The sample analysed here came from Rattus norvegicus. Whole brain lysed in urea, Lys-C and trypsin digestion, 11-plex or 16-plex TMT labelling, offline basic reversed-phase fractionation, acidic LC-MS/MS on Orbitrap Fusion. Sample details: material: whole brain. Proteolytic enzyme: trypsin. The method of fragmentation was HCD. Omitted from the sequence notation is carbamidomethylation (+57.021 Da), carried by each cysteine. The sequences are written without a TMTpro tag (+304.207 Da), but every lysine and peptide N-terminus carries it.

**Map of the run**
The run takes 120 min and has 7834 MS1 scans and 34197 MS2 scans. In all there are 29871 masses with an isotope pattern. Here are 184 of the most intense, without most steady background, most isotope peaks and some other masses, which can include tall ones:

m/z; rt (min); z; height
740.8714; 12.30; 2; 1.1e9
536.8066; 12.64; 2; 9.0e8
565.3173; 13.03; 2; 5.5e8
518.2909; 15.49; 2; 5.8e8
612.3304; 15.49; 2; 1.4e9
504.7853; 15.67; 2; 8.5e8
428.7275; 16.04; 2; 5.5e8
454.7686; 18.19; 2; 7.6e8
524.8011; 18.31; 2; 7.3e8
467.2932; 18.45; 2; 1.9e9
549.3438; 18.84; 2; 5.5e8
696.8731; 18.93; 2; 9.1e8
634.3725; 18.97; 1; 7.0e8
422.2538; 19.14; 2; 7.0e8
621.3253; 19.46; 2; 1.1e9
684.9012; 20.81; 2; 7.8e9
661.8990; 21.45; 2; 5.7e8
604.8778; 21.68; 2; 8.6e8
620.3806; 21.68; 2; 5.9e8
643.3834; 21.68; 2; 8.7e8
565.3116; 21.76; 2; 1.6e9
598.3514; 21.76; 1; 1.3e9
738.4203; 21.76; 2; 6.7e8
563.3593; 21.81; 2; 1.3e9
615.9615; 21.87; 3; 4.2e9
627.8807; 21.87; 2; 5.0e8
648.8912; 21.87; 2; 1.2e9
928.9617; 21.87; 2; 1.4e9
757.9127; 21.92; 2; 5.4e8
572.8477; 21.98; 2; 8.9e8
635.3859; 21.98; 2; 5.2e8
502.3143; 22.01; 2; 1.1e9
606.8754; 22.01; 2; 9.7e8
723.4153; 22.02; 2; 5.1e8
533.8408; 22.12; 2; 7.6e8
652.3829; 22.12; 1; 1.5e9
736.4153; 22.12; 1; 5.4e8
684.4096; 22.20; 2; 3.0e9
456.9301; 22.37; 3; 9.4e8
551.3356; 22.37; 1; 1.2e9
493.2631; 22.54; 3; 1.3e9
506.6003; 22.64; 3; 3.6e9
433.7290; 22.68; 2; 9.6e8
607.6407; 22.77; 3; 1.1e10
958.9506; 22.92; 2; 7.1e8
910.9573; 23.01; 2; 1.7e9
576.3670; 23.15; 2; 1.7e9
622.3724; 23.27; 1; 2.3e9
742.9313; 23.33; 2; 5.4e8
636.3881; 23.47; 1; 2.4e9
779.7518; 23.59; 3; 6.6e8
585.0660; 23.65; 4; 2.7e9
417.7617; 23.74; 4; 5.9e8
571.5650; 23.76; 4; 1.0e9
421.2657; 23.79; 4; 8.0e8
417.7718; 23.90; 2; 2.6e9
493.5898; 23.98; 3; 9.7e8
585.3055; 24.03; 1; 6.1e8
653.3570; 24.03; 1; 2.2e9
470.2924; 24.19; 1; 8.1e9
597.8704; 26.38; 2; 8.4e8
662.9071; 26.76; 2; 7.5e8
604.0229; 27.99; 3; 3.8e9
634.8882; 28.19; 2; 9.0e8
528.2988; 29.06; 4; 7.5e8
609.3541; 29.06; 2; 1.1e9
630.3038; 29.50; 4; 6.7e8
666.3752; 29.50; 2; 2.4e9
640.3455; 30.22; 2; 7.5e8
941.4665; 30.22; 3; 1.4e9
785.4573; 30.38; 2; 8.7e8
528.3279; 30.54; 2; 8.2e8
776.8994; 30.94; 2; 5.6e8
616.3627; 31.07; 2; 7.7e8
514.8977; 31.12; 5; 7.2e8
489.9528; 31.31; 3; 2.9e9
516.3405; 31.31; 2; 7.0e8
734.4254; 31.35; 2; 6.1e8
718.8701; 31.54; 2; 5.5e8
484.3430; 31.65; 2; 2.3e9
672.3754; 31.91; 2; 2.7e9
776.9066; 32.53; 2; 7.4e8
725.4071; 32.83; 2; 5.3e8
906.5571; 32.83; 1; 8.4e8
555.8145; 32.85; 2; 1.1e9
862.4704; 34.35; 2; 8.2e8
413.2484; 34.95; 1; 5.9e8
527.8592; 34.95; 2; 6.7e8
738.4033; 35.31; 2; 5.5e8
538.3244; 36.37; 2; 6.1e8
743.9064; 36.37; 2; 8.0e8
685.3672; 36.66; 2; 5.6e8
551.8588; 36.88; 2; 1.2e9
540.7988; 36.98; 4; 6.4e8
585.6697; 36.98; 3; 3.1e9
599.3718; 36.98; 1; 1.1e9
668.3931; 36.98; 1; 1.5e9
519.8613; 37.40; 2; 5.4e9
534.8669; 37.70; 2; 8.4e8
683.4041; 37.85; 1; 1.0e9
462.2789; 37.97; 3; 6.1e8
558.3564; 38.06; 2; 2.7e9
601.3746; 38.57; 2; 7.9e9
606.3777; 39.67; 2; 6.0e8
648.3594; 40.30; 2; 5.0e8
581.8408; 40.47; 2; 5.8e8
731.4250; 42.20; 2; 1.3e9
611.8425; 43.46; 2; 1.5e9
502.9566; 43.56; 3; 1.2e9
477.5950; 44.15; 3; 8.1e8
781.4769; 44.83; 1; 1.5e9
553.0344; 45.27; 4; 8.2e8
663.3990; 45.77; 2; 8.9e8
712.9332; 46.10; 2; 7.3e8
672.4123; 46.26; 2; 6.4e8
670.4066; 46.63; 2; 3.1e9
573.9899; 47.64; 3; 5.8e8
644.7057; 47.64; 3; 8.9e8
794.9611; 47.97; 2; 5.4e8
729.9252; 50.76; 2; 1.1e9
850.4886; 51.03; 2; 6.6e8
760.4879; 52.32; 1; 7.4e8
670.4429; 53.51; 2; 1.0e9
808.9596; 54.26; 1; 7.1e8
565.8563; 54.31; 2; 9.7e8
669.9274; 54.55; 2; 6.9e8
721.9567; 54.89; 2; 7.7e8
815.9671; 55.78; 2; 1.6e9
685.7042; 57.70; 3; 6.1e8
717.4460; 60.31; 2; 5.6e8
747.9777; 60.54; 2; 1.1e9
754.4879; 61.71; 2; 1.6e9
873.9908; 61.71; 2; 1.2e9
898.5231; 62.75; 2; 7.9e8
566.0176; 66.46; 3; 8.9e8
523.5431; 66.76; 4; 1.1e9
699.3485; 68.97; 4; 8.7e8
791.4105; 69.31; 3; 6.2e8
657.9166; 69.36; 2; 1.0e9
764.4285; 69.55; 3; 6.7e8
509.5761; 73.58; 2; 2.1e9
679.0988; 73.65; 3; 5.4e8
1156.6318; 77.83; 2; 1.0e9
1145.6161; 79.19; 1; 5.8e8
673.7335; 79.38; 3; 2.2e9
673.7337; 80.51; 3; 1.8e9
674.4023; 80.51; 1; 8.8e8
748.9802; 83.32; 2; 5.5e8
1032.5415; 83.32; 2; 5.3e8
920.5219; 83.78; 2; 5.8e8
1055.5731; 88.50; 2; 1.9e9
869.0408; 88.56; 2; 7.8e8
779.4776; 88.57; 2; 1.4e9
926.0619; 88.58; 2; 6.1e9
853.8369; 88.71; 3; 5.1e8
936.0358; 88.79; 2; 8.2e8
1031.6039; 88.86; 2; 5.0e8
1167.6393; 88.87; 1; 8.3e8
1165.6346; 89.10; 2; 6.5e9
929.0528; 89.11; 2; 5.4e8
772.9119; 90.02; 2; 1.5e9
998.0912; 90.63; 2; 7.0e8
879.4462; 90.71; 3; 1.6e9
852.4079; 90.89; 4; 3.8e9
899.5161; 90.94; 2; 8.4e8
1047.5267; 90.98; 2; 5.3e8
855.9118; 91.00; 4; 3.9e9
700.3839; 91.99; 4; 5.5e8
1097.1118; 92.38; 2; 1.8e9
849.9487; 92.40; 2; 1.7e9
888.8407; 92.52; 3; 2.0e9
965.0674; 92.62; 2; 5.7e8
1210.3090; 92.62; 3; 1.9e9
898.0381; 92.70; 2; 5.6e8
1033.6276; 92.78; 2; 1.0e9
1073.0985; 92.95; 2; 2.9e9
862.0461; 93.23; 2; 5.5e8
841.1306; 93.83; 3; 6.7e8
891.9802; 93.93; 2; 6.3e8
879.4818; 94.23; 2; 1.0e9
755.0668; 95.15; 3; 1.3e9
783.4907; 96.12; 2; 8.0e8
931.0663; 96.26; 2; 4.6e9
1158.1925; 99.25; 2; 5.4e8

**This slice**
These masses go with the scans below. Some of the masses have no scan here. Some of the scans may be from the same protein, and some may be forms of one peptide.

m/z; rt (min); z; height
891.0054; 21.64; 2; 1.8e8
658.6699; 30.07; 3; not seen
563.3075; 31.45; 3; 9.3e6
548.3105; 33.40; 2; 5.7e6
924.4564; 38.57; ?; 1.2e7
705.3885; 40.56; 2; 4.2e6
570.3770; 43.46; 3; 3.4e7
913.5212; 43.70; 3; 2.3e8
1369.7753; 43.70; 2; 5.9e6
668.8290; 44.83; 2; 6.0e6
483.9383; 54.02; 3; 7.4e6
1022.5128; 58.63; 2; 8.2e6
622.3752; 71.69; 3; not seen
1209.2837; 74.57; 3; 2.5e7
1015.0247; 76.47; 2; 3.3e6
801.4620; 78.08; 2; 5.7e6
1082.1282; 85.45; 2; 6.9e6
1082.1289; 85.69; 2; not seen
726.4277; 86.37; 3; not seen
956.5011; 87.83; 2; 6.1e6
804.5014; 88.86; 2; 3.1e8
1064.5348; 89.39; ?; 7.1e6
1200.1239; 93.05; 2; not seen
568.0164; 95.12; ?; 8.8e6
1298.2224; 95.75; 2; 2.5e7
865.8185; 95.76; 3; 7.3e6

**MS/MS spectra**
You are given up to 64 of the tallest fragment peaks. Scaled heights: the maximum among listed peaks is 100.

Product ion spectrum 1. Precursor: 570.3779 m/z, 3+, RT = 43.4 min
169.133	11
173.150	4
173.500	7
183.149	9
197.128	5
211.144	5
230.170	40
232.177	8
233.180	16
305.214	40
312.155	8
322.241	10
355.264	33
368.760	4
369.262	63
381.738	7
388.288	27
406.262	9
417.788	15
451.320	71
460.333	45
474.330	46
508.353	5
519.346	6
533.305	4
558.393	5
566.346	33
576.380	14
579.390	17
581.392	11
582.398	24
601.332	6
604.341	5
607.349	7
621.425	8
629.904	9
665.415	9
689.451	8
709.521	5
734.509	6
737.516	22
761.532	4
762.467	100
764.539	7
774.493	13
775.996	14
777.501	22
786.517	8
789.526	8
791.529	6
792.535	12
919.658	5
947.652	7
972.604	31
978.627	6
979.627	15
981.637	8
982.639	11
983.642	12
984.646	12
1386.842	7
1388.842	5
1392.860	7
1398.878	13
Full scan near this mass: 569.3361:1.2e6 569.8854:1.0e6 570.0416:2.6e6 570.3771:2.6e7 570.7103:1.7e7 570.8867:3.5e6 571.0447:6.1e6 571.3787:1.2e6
Labelled peaks: 169.133 internal PV-28 | 183.149 internal PI-28 | 197.128 internal PV | 211.144 internal PI | 305.214 cleaved tag | 312.155 internal PVD | 369.262 b1^2 | 381.738 y4^2 | 417.788 b2^2 | 451.320 y1 | 474.330 b3^2 | 566.346 y2 | 629.904 b6^2 | 665.415 y3 | 709.521 a1 | 737.516 b1 | 762.467 y4 | 919.658 a3 | 947.652 b3 | 972.604 y6
Peptide call: KPIPVDK - near certain, 99%
Protein: Protein piccolo (Pclo, Q9JKS6)

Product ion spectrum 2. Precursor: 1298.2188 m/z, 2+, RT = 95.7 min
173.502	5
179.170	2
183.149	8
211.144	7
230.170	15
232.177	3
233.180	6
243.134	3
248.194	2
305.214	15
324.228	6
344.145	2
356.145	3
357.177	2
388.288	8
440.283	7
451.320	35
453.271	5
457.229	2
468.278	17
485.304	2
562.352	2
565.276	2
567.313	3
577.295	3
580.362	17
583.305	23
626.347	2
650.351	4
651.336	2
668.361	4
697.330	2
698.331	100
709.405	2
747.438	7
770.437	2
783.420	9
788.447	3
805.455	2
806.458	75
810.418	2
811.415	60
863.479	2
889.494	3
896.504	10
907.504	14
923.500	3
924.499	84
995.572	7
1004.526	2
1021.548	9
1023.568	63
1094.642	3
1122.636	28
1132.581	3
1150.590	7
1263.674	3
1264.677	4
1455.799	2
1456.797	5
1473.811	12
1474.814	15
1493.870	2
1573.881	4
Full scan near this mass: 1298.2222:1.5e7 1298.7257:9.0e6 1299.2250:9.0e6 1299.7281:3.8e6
Labelled peaks: 183.149 internal PI-28 | 211.144 internal PI | 243.134 internal IE | 305.214 cleaved tag | 324.228 internal PII | 344.145 internal DDI | 356.145 internal PEE | 357.177 internal IEN | 440.283 a1 | 451.320 y1 | 453.271 internal PIIE | 457.229 internal DDIL | 468.278 b1 | 562.352 y2-18 | 567.313 internal PIIEN | 580.362 y2 | 583.305 b2 | 668.361 internal PIIENT | 698.331 b3 | 709.405 y3 | 783.420 a4 | 788.447 y4-18 | 806.458 y4 | 811.415 b4 | 889.494 y5-18 | 896.504 a5 | 907.504 y5 | 924.499 b5 | 995.572 a6 | 1004.526 y6-17 | 1021.548 y6 | 1023.568 b6 | 1094.642 a7 | 1122.636 b7 | 1132.581 y7-18 | 1150.590 y7 | 1263.674 y8 | 1264.677 y8 isotope | 1455.799 y10-18 | 1456.797 y10-17 | 1473.811 y10 | 1474.814 y10 isotope
Peptide call: YDDILVVPIIENTPEEK - near certain, 99%
Protein: Methylthioribulose-1-phosphate dehydratase (Apip, D3ZUI1)

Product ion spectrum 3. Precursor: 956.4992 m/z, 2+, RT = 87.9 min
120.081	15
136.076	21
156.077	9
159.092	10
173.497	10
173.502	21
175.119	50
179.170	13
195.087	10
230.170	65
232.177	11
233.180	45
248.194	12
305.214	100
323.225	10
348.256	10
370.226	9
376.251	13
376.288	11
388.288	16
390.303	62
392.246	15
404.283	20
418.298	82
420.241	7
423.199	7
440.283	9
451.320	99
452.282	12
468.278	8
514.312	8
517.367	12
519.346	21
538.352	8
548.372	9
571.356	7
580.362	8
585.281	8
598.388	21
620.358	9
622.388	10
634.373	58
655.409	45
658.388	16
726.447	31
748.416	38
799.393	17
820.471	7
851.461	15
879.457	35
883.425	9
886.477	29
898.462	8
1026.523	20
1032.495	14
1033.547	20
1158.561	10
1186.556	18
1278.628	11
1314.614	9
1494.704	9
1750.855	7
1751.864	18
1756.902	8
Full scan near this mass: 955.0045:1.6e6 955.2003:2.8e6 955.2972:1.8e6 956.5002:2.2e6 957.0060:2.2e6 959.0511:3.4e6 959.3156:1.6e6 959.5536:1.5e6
Labelled peaks: 120.081 imm. F | 305.214 cleaved tag | 390.303 a1 | 418.298 b1 | 451.320 y1 | 519.346 b2 | 598.388 y2 | 634.373 b3 | 655.409 y3 | 726.447 y4 | 748.416 b4 | 851.461 a5 | 879.457 b5 | 886.477 y5 | 1026.523 b6 | 1033.547 y6 | 1158.561 a7 | 1186.556 b7 | 1278.628 y8 | 1314.614 b9 | 1494.704 y10
Peptide call: ITDNMFCAGFK - near certain, 99%
Protein: Prothrombin (F2, P18292)

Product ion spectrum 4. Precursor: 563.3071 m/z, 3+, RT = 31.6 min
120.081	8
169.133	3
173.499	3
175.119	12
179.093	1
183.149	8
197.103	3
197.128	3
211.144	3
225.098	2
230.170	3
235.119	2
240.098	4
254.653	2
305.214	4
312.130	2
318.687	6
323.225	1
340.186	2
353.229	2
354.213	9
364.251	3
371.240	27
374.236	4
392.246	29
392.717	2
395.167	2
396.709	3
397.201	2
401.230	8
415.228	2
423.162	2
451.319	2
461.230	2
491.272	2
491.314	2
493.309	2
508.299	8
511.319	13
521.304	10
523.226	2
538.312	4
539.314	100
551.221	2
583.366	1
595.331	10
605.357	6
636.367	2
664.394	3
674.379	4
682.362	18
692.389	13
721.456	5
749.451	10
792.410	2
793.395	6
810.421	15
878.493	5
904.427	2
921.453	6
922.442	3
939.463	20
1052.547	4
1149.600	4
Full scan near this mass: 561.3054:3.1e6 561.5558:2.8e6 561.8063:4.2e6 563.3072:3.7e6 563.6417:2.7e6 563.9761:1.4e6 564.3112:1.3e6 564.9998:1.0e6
Labelled peaks: 120.081 imm. F | 169.133 internal PV-28 | 175.119 y1 | 183.149 internal PI-28 | 197.103 internal SH-28 | 197.128 internal PV | 211.144 internal PI | 225.098 internal SH | 235.119 internal HP | 254.653 y4^2 | 305.214 cleaved tag | 312.130 internal SSH | 340.186 internal PIE | 353.229 y3-18 | 354.213 y3-17 | 364.251 a1 | 371.240 y3 | 392.246 b1 | 396.709 y7-18^2 | 397.201 y7-17^2 | 461.230 y8-18^2 | 491.272 y4-17 | 508.299 y4 | 511.319 a2 | 521.304 b2-18 | 539.314 b2 | 595.331 y5 | 636.367 b3 | 682.362 y6 | 721.456 a4 | 749.451 b4 | 792.410 y7-18 | 793.395 y7-17 | 810.421 y7 | 878.493 b5 | 921.453 y8-18 | 922.442 y8-17 | 939.463 y8 | 1052.547 y9 | 1149.600 y10
Peptide call: SFPIEQSSHPVR - near certain, 99%
Protein: WD repeat domain 13 (Wdr13, G3V6Q3)

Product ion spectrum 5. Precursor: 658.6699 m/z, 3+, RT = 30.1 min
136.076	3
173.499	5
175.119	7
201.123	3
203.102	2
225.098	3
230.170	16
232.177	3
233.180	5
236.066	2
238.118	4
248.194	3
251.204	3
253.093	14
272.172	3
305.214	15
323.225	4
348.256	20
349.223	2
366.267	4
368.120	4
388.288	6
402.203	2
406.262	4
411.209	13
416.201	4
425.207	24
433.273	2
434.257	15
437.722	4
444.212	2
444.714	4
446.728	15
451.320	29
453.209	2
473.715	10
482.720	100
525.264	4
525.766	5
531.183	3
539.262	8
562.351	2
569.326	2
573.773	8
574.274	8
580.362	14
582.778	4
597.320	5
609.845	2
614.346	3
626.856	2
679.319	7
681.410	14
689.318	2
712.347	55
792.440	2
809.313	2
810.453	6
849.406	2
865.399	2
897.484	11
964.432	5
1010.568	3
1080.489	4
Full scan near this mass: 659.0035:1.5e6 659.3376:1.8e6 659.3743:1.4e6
Labelled peaks: 136.076 imm. Y | 201.123 internal LS | 225.098 internal DH-28 | 253.093 internal DH | 305.214 cleaved tag | 368.120 internal DHD | 406.262 a1 | 416.201 b4-18^2 | 425.207 b4^2 | 434.257 b1 | 451.320 y1 | 453.209 internal HDLS | 473.715 b5-18^2 | 482.720 b5^2 | 531.183 internal YDHD | 539.262 b6^2 | 562.351 y2-18 | 569.326 a2 | 573.773 b7-18^2 | 574.274 b7-18^2 isotope | 580.362 y2 | 582.778 b7^2 | 597.320 b2 | 681.410 y3 | 712.347 b3 | 792.440 y4-18 | 810.453 y4 | 849.406 b4 | 897.484 y5 | 964.432 b5 | 1010.568 y6
Peptide call: EYDHDLSETEK - near certain, 99%
Protein: Coiled-coil domain containing 85A (Ccdc85a, A0ABK0LS67)

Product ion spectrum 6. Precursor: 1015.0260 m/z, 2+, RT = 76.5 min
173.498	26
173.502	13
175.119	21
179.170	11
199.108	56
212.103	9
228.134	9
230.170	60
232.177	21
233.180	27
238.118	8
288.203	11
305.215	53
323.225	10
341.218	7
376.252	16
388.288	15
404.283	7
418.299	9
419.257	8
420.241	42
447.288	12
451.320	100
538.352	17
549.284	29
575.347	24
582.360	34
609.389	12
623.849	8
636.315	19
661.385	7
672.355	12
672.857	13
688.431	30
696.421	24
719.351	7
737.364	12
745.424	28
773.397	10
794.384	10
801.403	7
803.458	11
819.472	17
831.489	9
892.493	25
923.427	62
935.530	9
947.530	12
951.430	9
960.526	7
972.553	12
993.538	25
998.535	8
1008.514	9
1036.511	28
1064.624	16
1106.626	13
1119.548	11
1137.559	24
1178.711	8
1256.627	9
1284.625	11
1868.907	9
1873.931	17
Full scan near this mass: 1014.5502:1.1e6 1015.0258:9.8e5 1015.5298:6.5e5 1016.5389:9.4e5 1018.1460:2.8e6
Labelled peaks: 305.215 cleaved tag | 420.241 b1 | 451.320 y1 | 549.284 b2 | 582.360 y2 | 636.315 b3 | 719.351 b4-18 | 737.364 b4 | 745.424 y3 | 794.384 b5 | 892.493 y4 | 923.427 b6 | 993.538 y5 | 1008.514 a7 | 1036.511 b7 | 1106.626 y6 | 1119.548 b8-18 | 1137.559 b8 | 1256.627 a9 | 1284.625 b9
Peptide call: DESTGEITFYMK - near certain, 99%
Protein: Phospholipid-transporting ATPase (Atp9a, A0A8I6GI47)

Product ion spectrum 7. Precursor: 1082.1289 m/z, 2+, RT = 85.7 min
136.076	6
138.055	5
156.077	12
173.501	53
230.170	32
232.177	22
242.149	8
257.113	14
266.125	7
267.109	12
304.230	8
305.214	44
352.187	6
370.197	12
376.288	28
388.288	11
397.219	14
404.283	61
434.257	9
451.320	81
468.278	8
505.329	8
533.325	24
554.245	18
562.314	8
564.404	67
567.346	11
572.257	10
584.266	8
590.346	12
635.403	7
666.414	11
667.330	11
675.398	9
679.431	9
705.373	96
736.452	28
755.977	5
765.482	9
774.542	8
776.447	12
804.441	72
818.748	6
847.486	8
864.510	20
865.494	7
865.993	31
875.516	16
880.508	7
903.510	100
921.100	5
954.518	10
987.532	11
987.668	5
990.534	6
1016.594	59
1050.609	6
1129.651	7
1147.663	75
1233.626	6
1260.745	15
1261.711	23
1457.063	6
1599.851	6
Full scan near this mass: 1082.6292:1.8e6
Labelled peaks: 305.214 cleaved tag | 376.288 a1 | 404.283 b1 | 451.320 y1 | 505.329 a2 | 533.325 b2 | 564.404 y2 | 584.266 internal PSVQGD | 590.346 b3 | 679.431 y3 | 705.373 b4 | 736.452 y4 | 776.447 a5 | 804.441 b5 | 847.486 y5-17 | 864.510 y5 | 875.516 a6 | 903.510 b6 | 1016.594 b7 | 1050.609 y7 | 1129.651 y8-18 | 1147.663 y8 | 1260.745 y9 | 1599.851 b13
Peptide call: VEGDVVLPSVQGDLK - near certain, 99%
Protein: AHNAK nucleoprotein 2 (Ahnak2, A0A8I6AAE1)

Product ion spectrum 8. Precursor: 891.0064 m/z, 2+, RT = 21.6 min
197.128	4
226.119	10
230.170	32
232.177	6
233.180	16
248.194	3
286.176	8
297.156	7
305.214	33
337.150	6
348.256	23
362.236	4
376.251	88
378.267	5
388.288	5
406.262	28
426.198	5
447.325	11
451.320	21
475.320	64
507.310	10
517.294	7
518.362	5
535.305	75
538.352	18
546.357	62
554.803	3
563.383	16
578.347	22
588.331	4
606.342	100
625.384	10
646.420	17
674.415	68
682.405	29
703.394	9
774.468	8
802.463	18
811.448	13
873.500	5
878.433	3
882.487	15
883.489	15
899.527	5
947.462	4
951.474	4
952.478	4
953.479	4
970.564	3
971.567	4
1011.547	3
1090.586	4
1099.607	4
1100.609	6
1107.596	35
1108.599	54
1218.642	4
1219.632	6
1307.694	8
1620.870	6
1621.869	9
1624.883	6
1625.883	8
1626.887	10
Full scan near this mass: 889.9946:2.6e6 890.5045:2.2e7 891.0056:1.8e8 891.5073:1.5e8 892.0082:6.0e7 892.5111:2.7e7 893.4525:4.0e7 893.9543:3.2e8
Labelled peaks: 226.119 internal QP | 297.156 internal AQP | 305.214 cleaved tag | 348.256 a1 | 376.251 b1 | 426.198 internal PQAE | 447.325 a2 | 451.320 y1 | 475.320 b2 | 518.362 a3 | 538.352 y2 | 546.357 b3 | 625.384 y3 | 646.420 a4 | 674.415 b4 | 682.405 y4 | 811.448 y5 | 882.487 y6 | 883.489 y6 isotope | 899.527 b6 | 970.564 b7 | 1099.607 b8 | 1107.596 y8
Peptide call: AVAQPQAEGSSK - near certain, 99%
Protein: Protein piccolo (Pclo, Q9JKS6)

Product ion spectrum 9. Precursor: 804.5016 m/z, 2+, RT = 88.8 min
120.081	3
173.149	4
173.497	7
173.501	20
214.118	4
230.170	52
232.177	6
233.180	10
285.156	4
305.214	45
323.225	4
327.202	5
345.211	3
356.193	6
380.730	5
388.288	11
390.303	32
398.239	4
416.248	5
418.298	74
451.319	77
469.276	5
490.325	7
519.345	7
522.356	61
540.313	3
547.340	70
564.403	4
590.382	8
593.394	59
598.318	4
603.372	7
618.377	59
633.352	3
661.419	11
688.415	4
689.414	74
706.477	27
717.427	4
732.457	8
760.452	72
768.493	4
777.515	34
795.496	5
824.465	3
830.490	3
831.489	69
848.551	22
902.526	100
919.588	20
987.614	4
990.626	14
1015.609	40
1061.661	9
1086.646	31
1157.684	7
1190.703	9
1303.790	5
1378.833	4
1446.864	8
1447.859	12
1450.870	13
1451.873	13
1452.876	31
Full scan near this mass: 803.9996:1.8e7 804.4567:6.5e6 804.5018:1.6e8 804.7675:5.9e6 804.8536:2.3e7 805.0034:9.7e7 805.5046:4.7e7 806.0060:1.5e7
Labelled peaks: 214.118 internal AAA | 285.156 internal AAAA | 305.214 cleaved tag | 327.202 internal AAAL | 390.303 a1 | 418.298 b1 | 451.319 y1 | 519.345 a2 | 522.356 y2 | 547.340 b2 | 590.382 a3 | 593.394 y3 | 618.377 b3 | 661.419 a4 | 689.414 b4 | 706.477 y4 | 732.457 a5 | 760.452 b5 | 777.515 y5 | 795.496 prec-18^2 | 831.489 b6 | 848.551 y6 | 902.526 b7 | 919.588 y7 | 987.614 a8 | 990.626 y8 | 1015.609 b8 | 1061.661 y9 | 1086.646 b9 | 1157.684 b10 | 1190.703 y10
Peptide call: LEAAAAALAAK - near certain, 99%
Protein: Large ribosomal subunit protein uL4 (Rpl4, P50878)

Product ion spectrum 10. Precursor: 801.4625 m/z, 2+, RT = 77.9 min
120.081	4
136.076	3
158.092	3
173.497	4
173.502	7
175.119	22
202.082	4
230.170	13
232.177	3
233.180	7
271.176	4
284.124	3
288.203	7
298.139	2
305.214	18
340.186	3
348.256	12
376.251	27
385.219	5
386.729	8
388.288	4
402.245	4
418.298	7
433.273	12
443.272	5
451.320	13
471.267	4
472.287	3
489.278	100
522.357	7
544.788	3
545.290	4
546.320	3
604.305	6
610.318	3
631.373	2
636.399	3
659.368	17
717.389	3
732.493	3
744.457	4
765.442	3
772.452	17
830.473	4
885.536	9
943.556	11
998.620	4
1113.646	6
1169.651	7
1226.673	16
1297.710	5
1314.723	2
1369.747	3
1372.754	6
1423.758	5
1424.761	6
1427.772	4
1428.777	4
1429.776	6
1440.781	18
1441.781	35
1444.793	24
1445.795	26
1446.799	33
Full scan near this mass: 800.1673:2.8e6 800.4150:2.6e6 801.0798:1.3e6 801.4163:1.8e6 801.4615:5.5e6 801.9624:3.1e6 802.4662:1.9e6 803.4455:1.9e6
Labelled peaks: 158.092 y1-17 | 175.119 y1 | 202.082 internal SN | 271.176 y2-17 | 284.124 internal GPE | 288.203 y2 | 305.214 cleaved tag | 340.186 internal PEL | 348.256 a1 | 376.251 b1 | 385.219 y3-17 | 402.245 y3 | 433.273 b2 | 471.267 y4-18 | 489.278 y4 | 604.305 y5 | 631.373 a4 | 659.368 b4 | 717.389 y6 | 744.457 a5 | 772.452 b5 | 830.473 y7 | 885.536 b6 | 943.556 y8 | 998.620 b7 | 1113.646 b8 | 1169.651 y10 | 1226.673 y11 | 1314.723 b10
Peptide call: AGPELLLDSNIR - near certain, 99%
Protein: ER membrane protein complex subunit 3 (Emc3, Q5U2V8)

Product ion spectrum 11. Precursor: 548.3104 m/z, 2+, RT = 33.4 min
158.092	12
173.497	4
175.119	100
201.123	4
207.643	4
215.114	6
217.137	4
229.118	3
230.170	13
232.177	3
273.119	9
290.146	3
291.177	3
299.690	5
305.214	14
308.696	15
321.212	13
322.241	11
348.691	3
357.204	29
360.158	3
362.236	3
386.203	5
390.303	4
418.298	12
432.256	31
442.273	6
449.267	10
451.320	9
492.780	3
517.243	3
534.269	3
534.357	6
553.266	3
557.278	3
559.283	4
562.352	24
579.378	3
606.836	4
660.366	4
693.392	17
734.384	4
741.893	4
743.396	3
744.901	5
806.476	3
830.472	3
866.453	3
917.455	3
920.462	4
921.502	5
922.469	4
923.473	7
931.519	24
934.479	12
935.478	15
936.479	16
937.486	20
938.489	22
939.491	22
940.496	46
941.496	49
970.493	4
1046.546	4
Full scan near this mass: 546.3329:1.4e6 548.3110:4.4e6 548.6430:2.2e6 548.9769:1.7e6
Labelled peaks: 158.092 y1-17 | 175.119 y1 | 273.119 y2-17 | 290.146 y2 | 305.214 cleaved tag | 360.158 internal MLD | 362.236 b1 | 386.203 y3-17 | 449.267 b2 | 517.243 y4-17 | 534.269 y4 | 534.357 a3 | 562.352 b3 | 693.392 b4 | 734.384 y6 | 806.476 b5 | 921.502 b6
Peptide call: GSIMLDR - near certain, 99%
Protein: Electrogenic sodium bicarbonate cotransporter 1 (Slc4a4, Q9JI66)

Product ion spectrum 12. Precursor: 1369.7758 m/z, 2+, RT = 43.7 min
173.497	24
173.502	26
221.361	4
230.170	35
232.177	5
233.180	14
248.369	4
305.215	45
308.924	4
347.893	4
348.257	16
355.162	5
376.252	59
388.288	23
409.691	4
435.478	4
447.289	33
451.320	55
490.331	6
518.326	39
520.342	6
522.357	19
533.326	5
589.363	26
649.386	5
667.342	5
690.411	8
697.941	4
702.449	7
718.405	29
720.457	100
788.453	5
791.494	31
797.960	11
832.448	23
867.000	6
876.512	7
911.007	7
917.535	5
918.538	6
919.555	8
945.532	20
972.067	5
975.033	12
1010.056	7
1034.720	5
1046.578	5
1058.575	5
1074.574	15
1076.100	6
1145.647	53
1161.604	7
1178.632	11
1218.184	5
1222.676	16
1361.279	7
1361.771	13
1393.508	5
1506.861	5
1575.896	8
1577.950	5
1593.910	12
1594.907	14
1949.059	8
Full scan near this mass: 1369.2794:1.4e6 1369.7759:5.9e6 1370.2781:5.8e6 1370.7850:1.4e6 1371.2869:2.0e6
Labelled peaks: 305.215 cleaved tag | 348.257 a1 | 355.162 internal PEQ | 376.252 b1 | 447.289 b2 | 451.320 y1 | 490.331 a3 | 518.326 b3 | 520.342 internal SK | 522.357 y2 | 589.363 b4 | 649.386 internal ESK | 690.411 a5 | 702.449 y4-18 | 718.405 b5 | 720.457 y4 | 788.453 b10-18^2 | 791.494 y5 | 832.448 b6 | 917.535 a7 | 919.555 y6 | 945.532 b7 | 1010.056 b14^2 | 1046.578 a8 | 1058.575 b15^2 | 1074.574 b8 | 1145.647 y8 | 1161.604 b9 | 1575.896 b10-18 | 1577.950 y9 | 1593.910 b10 | 1594.907 b10 isotope
Peptide call: AAAAENLESKPEQAPTAK - near certain, 99%
Protein: Protein piccolo (Pclo, Q9JKS6)

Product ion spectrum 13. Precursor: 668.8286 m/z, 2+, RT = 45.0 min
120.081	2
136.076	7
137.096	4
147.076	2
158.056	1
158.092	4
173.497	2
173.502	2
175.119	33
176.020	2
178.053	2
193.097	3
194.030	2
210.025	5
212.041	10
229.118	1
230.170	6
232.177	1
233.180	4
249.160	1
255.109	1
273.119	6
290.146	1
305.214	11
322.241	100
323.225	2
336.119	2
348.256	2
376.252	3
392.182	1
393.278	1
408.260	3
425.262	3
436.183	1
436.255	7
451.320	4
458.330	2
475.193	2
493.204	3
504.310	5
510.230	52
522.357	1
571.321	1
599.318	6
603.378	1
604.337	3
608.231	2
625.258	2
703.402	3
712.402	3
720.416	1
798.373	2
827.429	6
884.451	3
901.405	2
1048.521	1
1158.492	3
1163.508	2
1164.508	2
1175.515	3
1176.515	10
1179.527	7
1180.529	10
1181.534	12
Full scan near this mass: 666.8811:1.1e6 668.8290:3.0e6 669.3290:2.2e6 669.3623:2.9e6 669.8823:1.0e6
Labelled peaks: 136.076 imm. Y | 158.092 y1-17 | 175.119 y1 | 273.119 y2-17 | 290.146 y2 | 305.214 cleaved tag | 336.119 internal DGY | 392.182 internal YLD | 408.260 a1 | 436.183 y3-17 | 436.255 b1 | 493.204 y4-17 | 510.230 y4 | 571.321 a2 | 599.318 b2 | 608.231 y5-17 | 625.258 y5 | 712.402 b3 | 827.429 b4 | 884.451 b5 | 901.405 y7
Peptide call: MYLDGYDR - near certain, 99%
Protein: Acidic leucine-rich nuclear phosphoprotein 32 family member A (Anp32a, P49911)

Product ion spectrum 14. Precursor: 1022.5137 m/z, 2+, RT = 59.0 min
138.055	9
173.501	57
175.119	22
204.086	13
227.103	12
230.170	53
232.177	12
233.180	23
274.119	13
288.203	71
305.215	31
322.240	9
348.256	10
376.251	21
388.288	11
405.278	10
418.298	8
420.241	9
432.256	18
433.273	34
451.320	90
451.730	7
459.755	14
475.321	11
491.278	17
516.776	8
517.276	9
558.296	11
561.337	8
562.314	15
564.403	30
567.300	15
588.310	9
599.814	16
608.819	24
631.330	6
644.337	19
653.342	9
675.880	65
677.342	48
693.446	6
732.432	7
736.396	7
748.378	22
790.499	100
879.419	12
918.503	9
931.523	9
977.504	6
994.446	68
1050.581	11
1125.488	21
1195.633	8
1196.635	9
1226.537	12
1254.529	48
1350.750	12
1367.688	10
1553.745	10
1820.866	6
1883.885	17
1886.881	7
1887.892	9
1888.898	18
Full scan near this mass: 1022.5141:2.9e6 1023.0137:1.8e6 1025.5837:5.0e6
Labelled peaks: 227.103 internal EP | 305.215 cleaved tag | 405.278 a1 | 433.273 b1 | 451.320 y1 | 517.276 y6-17^2 | 562.314 b2 | 564.403 y2 | 677.342 b3 | 693.446 y3 | 748.378 b4 | 790.499 y4 | 879.419 b5 | 994.446 b6 | 1050.581 y6 | 1125.488 b7 | 1226.537 a8 | 1254.529 b8 | 1367.688 y9
Peptide call: QEDAMDMEPEIK - near certain, 99%
Protein: Constitutive coactivator of peroxisome proliferator-activated receptor gamma (Fam120b, A0A0G2K8J8)

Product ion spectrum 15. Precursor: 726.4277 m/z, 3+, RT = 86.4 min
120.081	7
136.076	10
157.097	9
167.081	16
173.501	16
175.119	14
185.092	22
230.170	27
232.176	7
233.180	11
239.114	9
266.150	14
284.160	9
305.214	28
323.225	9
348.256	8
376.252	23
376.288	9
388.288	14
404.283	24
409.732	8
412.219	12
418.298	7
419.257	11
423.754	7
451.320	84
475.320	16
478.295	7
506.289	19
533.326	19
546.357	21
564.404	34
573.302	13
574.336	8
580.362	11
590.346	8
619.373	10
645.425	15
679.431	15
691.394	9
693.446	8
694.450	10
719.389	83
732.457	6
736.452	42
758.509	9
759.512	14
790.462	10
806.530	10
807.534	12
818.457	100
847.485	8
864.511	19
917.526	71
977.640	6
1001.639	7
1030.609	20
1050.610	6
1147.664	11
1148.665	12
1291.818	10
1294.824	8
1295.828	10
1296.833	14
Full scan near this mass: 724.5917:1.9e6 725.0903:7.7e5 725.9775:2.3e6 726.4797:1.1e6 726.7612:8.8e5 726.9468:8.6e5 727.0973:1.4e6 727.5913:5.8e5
Labelled peaks: 157.097 internal PS-28 | 167.081 internal PS-18 | 185.092 internal PS | 266.150 internal PSV-18 | 284.160 internal PSV | 305.214 cleaved tag | 376.288 a1 | 404.283 b1 | 412.219 internal PSVQ | 423.754 y5-18^2 | 451.320 y1 | 533.326 b2 | 564.404 y2 | 574.336 y8^2 | 590.346 b3 | 679.431 y3 | 691.394 a4 | 719.389 b4 | 736.452 y4 | 790.462 a5 | 818.457 b5 | 847.485 y5-17 | 864.511 y5 | 917.526 b6 | 1030.609 b7 | 1050.610 y7 | 1147.664 y8 | 1148.665 y8 isotope
Peptide call: VEGEVVLPSVQGDLK - near certain, 99%
Protein: AHNAK nucleoprotein 2 (Ahnak2, A0A8I6AAE1)

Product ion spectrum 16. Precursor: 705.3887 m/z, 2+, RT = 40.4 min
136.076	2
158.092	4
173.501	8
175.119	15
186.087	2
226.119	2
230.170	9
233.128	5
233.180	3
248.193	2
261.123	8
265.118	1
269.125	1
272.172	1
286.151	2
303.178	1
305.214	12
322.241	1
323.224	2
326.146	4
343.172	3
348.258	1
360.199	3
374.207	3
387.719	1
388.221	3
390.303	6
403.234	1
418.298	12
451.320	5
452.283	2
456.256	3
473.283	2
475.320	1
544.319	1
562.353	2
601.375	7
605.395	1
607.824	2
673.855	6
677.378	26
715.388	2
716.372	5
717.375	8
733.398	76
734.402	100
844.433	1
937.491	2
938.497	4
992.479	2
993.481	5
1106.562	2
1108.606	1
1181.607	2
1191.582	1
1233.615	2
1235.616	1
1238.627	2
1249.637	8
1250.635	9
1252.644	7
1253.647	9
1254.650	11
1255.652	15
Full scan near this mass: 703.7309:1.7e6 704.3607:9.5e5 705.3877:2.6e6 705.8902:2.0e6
Labelled peaks: 136.076 imm. Y | 158.092 y1-17 | 175.119 y1 | 286.151 y2-17 | 303.178 y2 | 305.214 cleaved tag | 343.172 y3-17 | 360.199 y3 | 374.207 internal PYL | 390.303 a1 | 418.298 b1 | 456.256 y4-17 | 473.283 y4 | 475.320 b2 | 562.353 b3 | 677.378 b4 | 716.372 y6-17 | 733.398 y6 | 937.491 b6 | 992.479 y9
Peptide call: IGSDPYLGQR - near certain, 99%
Protein: Voltage-dependent N-type calcium channel subunit alpha-1B (Cacna1b, Q02294)

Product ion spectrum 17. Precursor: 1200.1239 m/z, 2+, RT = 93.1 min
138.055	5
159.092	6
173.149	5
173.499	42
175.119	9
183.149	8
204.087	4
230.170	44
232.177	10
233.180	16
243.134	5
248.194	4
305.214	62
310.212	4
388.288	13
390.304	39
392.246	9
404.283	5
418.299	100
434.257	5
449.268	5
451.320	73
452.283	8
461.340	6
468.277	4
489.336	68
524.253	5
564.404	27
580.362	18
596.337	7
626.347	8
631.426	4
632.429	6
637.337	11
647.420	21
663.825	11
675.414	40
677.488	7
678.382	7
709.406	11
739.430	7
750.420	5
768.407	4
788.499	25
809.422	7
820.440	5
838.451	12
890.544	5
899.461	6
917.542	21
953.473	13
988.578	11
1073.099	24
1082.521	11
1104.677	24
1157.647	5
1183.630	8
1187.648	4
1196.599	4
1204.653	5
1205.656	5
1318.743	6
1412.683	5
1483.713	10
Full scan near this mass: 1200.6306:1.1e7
Labelled peaks: 159.092 imm. W | 243.134 internal LE | 305.214 cleaved tag | 390.304 a1 | 418.299 b1 | 451.320 y1 | 461.340 a2 | 489.336 b2 | 580.362 y2 | 647.420 a3 | 675.414 b3 | 709.406 y3 | 788.499 b4 | 820.440 y4-18 | 838.451 y4 | 917.542 b5 | 953.473 y5 | 988.578 b6 | 1082.521 y6 | 1204.653 b8 | 1205.656 b8 isotope
Peptide call: LAWLEASEIEDEEEK - near certain, 99%
Protein: Arf-GAP with Rho-GAP domain, ANK repeat and PH domain-containing protein 1 (Arap1, A0A8I6AQA1)

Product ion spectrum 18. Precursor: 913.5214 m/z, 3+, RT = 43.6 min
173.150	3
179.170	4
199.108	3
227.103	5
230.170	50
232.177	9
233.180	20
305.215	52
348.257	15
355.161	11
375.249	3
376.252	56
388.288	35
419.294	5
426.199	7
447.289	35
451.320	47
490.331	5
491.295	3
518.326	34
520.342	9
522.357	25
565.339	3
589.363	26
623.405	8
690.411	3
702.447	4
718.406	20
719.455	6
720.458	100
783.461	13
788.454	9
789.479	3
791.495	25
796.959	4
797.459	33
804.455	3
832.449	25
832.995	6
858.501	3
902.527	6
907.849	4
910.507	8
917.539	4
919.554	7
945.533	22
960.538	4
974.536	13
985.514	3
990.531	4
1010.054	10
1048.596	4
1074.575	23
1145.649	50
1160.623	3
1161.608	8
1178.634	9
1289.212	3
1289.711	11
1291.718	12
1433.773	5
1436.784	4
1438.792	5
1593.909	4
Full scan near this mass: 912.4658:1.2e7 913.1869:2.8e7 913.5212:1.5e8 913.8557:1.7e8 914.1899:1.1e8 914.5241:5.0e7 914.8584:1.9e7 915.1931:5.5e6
Same neutral mass as scan 12, in a different charge state and at about the same time. Recurring here: that scan's b10, b14^2, y1, y2, y4, y5, y6 and y8.
Labelled peaks: 199.108 internal PT | 227.103 internal PE | 305.215 cleaved tag | 348.257 a1 | 355.161 internal PEQ | 376.252 b1 | 419.294 a2 | 426.199 internal PEQA | 447.289 b2 | 451.320 y1 | 490.331 a3 | 518.326 b3 | 520.342 internal SK | 522.357 y2 | 589.363 b4 | 623.405 y3 | 690.411 a5 | 702.447 y4-18 | 718.406 b5 | 720.458 y4 | 788.454 b10-18^2 | 789.479 y9^2 | 791.495 y5 | 797.459 b10^2 | 804.455 a6 | 832.449 b6 | 832.995 y10^2 | 902.527 y6-17 | 907.849 prec-17^3 | 910.507 b12^2 | 917.539 a7 | 919.554 y6 | 945.533 b7 | 974.536 b13^2 | 1010.054 b14^2 | 1048.596 y7 | 1074.575 b8 | 1145.649 y8 | 1161.608 b9 | 1593.909 b10
Peptide call: AAAAENLESKPEQAPTAK - near certain, 99%
Protein: Protein piccolo (Pclo, Q9JKS6)

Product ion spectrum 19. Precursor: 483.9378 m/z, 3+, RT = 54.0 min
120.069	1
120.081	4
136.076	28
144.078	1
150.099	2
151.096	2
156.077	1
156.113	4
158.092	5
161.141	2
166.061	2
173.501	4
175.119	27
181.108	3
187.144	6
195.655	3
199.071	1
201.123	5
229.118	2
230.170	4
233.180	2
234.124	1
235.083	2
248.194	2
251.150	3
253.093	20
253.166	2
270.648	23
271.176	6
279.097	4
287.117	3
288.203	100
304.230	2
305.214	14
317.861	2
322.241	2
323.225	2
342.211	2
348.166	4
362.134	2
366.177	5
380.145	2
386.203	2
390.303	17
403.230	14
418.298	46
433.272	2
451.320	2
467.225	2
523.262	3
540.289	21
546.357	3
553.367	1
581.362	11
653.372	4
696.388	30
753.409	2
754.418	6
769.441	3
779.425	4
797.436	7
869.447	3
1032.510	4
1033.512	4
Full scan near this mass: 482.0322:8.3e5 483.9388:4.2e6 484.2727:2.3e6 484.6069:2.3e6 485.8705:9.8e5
Labelled peaks: 136.076 imm. Y | 158.092 y1-17 | 175.119 y1 | 201.123 internal DI-28 | 229.118 internal DI | 251.150 internal IH | 253.093 internal HD | 270.648 y4^2 | 271.176 y2-17 | 279.097 internal YD | 288.203 y2 | 305.214 cleaved tag | 362.134 internal YDT-18 | 366.177 internal IHD | 380.145 internal YDT | 386.203 y3-17 | 390.303 a1 | 403.230 y3 | 418.298 b1 | 467.225 internal DTIH | 523.262 y4-17 | 540.289 y4 | 553.367 a2 | 581.362 b2 | 653.372 y5 | 696.388 b3 | 754.418 y6 | 769.441 a4 | 779.425 b4-18 | 797.436 b4 | 869.447 y7 | 1032.510 y8 | 1033.512 y8 isotope
Peptide call: IYDTIHDIR - near certain, 99%
Protein: Catenin alpha 3 (Ctnna3, A0A0G2JX81)

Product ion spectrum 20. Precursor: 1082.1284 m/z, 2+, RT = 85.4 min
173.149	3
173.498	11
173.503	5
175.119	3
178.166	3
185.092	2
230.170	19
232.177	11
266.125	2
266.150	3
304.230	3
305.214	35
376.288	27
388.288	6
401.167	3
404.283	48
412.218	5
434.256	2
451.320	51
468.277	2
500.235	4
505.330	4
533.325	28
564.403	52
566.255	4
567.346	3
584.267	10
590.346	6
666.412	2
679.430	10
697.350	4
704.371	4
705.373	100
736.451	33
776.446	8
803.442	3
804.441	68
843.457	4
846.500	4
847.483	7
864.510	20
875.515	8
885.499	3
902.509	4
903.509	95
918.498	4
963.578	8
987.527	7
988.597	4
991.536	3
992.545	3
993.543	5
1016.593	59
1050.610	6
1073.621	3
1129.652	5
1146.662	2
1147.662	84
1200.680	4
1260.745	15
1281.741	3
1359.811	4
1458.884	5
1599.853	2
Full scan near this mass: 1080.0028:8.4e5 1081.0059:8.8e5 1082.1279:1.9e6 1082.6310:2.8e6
Same precursor as scan 7 and at about the same time. Shared peaks include scan 7's y1, y2, y3, y4, y5, y7, y8 and y9.
Labelled peaks: 185.092 internal PS | 305.214 cleaved tag | 376.288 a1 | 401.167 internal EGDV | 404.283 b1 | 412.218 internal PSVQ | 451.320 y1 | 505.330 a2 | 533.325 b2 | 564.403 y2 | 584.267 internal PSVQGD | 590.346 b3 | 679.430 y3 | 705.373 b4 | 736.451 y4 | 776.446 a5 | 804.441 b5 | 846.500 y5-18 | 847.483 y5-17 | 864.510 y5 | 875.515 a6 | 885.499 b6-18 | 903.509 b6 | 963.578 y6 | 988.597 a7 | 1016.593 b7 | 1050.610 y7 | 1073.621 prec-17^2 | 1129.652 y8-18 | 1147.662 y8 | 1200.680 b9 | 1260.745 y9 | 1281.741 b10-18 | 1359.811 y10 | 1458.884 y11 | 1599.853 b13
Peptide call: VEGDVVLPSVQGDLK - near certain, 99%
Protein: AHNAK nucleoprotein 2 (Ahnak2, A0A8I6AAE1)

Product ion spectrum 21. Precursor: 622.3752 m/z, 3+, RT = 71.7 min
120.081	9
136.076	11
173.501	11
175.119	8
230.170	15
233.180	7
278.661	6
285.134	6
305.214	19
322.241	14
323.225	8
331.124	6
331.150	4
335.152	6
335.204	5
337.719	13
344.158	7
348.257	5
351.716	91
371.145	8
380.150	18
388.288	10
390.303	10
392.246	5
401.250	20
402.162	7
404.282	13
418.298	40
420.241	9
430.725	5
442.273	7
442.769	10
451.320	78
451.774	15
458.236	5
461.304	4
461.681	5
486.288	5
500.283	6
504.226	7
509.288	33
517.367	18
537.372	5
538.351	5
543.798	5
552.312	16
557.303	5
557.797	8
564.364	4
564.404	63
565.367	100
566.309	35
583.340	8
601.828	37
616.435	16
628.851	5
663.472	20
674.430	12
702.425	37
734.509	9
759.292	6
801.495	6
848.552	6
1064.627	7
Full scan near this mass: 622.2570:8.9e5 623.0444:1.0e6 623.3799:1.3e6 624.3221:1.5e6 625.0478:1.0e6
Labelled peaks: 120.081 imm. F | 285.134 internal FH | 305.214 cleaved tag | 331.124 internal TDN | 351.716 b3^2 | 390.303 a1 | 392.246 b4-18^2 | 401.250 b4^2 | 402.162 internal TDNA | 418.298 b1 | 442.769 b5-18^2 | 451.320 y1 | 451.774 b5^2 | 500.283 b6-18^2 | 509.288 b6^2 | 537.372 a2 | 557.303 b7-18^2 | 557.797 b7-17^2 | 564.404 y2 | 565.367 b2 | 566.309 b7^2 | 601.828 b8^2 | 663.472 y3 | 674.430 a3 | 702.425 b3 | 734.509 y4 | 801.495 b4 | 848.552 y5 | 1064.627 y7
Peptide call: IFHVTDNAVIK - near certain, 99%
Protein: Large ribosomal subunit protein uL3m (Mrpl3, P18665)

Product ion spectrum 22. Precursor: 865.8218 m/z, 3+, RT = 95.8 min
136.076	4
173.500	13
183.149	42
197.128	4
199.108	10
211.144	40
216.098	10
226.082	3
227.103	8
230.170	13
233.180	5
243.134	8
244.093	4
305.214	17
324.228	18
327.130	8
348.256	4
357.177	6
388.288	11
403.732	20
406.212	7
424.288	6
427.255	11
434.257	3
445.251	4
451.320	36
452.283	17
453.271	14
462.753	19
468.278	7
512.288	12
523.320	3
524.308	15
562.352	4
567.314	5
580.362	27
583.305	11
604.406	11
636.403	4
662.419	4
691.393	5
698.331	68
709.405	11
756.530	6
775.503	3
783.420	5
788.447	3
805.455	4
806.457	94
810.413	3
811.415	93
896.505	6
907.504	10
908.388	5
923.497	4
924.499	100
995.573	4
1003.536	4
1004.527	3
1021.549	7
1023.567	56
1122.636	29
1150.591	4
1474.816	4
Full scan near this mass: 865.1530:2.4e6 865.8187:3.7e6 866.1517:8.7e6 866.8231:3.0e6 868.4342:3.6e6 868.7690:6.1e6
Same neutral mass as scan 2, in a different charge state and at about the same time. The peaks in common include scan 2's b7, y1, y2, y3, y4, y5, y6 and y7.
Labelled peaks: 136.076 imm. Y | 183.149 internal PI-28 | 197.128 internal VP | 199.108 internal TP | 211.144 internal PI | 216.098 internal NT | 226.082 internal EN-18 | 227.103 internal PE | 243.134 internal IE | 244.093 internal EN | 305.214 cleaved tag | 324.228 internal PII | 357.177 internal IEN | 403.732 y4^2 | 445.251 y5-18^2 | 451.320 y1 | 453.271 internal PIIE | 468.278 b1 | 562.352 y2-18 | 567.314 internal PIIEN | 580.362 y2 | 583.305 b2 | 691.393 y3-18 | 698.331 b3 | 709.405 y3 | 783.420 a4 | 788.447 y4-18 | 806.457 y4 | 811.415 b4 | 896.505 a5 | 907.504 y5 | 924.499 b5 | 995.573 a6 | 1003.536 y6-18 | 1004.527 y6-17 | 1021.549 y6 | 1023.567 b6 | 1122.636 b7 | 1150.591 y7
Peptide call: YDDILVVPIIENTPEEK - near certain, 99%
Protein: Methylthioribulose-1-phosphate dehydratase (Apip, D3ZUI1)

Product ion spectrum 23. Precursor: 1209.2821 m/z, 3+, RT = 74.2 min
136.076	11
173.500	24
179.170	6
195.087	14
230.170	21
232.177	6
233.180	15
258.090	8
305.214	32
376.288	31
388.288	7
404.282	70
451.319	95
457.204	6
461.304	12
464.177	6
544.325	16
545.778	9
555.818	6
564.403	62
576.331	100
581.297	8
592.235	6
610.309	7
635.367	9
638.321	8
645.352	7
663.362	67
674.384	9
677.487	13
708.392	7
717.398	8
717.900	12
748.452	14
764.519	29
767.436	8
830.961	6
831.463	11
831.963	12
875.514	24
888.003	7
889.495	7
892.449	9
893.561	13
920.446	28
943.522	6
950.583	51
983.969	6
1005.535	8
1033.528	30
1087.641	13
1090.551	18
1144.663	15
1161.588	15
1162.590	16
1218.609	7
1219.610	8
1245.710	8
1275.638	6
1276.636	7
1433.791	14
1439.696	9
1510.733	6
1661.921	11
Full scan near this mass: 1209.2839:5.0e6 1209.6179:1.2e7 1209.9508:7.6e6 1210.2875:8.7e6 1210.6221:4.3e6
Labelled peaks: 136.076 imm. Y | 195.087 internal GH | 258.090 internal PC | 305.214 cleaved tag | 376.288 a1 | 404.282 b1 | 451.319 y1 | 457.204 internal DNNL | 461.304 b2 | 464.177 internal YADN | 544.325 y7^2 | 564.403 y2 | 576.331 b3 | 635.367 a4 | 645.352 b4-18 | 663.362 b4 | 677.487 y3 | 708.392 y11-18^2 | 717.398 y11^2 | 717.900 y11^2 isotope | 764.519 y4 | 830.961 y14^2 | 831.463 y14^2 isotope | 831.963 y14^2 2nd isotope | 892.449 a6 | 893.561 y5 | 920.446 b6 | 950.583 y6 | 1005.535 a7 | 1033.528 b7 | 1087.641 y7 | 1090.551 b8 | 1144.663 y8 | 1161.588 b9 | 1162.590 b9 isotope | 1218.609 b10 | 1219.610 b10 isotope | 1245.710 y9 | 1275.638 b11 | 1276.636 b11 isotope | 1433.791 y11
Peptide call: VGDSPCIGAGGYADNNLGAVSTTGHGESILK - near certain, 99%
Protein: Isoaspartyl peptidase/L-asparaginase (Asrgl1, Q8VI04)

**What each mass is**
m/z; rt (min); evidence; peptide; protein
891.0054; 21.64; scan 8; AVAQPQAEGSSK; Pclo
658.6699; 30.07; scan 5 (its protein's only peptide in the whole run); EYDHDLSETEK; Ccdc85a (rests on one peptide)
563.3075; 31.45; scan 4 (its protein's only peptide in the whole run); SFPIEQSSHPVR; Wdr13 (rests on one peptide)
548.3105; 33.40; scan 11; GSIMLDR; Slc4a4
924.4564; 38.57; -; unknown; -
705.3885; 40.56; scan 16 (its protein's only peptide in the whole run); IGSDPYLGQR; Cacna1b (rests on one peptide)
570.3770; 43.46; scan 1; KPIPVDK; Pclo
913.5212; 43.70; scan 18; AAAAENLESKPEQAPTAK; Pclo
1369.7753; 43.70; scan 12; AAAAENLESKPEQAPTAK; Pclo
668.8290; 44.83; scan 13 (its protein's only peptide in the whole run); MYLDGYDR; Anp32a (rests on one peptide)
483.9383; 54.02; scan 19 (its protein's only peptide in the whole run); IYDTIHDIR; Ctnna3 (rests on one peptide)
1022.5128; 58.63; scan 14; QEDAMDMEPEIK; Fam120b
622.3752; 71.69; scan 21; IFHVTDNAVIK; Mrpl3
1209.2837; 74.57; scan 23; VGDSPCIGAGGYADNNLGAVSTTGHGESILK; Asrgl1
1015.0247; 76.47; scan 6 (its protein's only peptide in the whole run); DESTGEITFYMK; Atp9a (rests on one peptide)
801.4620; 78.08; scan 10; AGPELLLDSNIR; Emc3
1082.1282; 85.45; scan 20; VEGDVVLPSVQGDLK; Ahnak2
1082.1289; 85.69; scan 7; VEGDVVLPSVQGDLK; Ahnak2
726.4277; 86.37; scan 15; VEGEVVLPSVQGDLK; Ahnak2
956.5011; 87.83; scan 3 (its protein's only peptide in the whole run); ITDNMFCAGFK; F2 (rests on one peptide)
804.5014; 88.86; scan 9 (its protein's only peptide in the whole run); LEAAAAALAAK; Rpl4 (rests on one peptide)
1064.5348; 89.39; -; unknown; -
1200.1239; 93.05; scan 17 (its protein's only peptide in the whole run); LAWLEASEIEDEEEK; Arap1 (rests on one peptide)
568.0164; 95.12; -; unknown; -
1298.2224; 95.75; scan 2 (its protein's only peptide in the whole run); YDDILVVPIIENTPEEK; Apip (rests on one peptide)
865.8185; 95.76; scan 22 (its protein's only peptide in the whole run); YDDILVVPIIENTPEEK; Apip (rests on one peptide)

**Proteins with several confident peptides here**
- Scans 1, 8, 12 and 18: 3 peptides of Protein piccolo (Pclo, Q9JKS6). These scans cover residues 953-970, 1189-1195 and 1265-1276 of its 5085 residues.
- Scans 7, 15 and 20: 2 peptides of AHNAK nucleoprotein 2 (Ahnak2, A0A8I6AAE1). These scans cover residues 432-446 and 3003-3017 of its 7434 residues.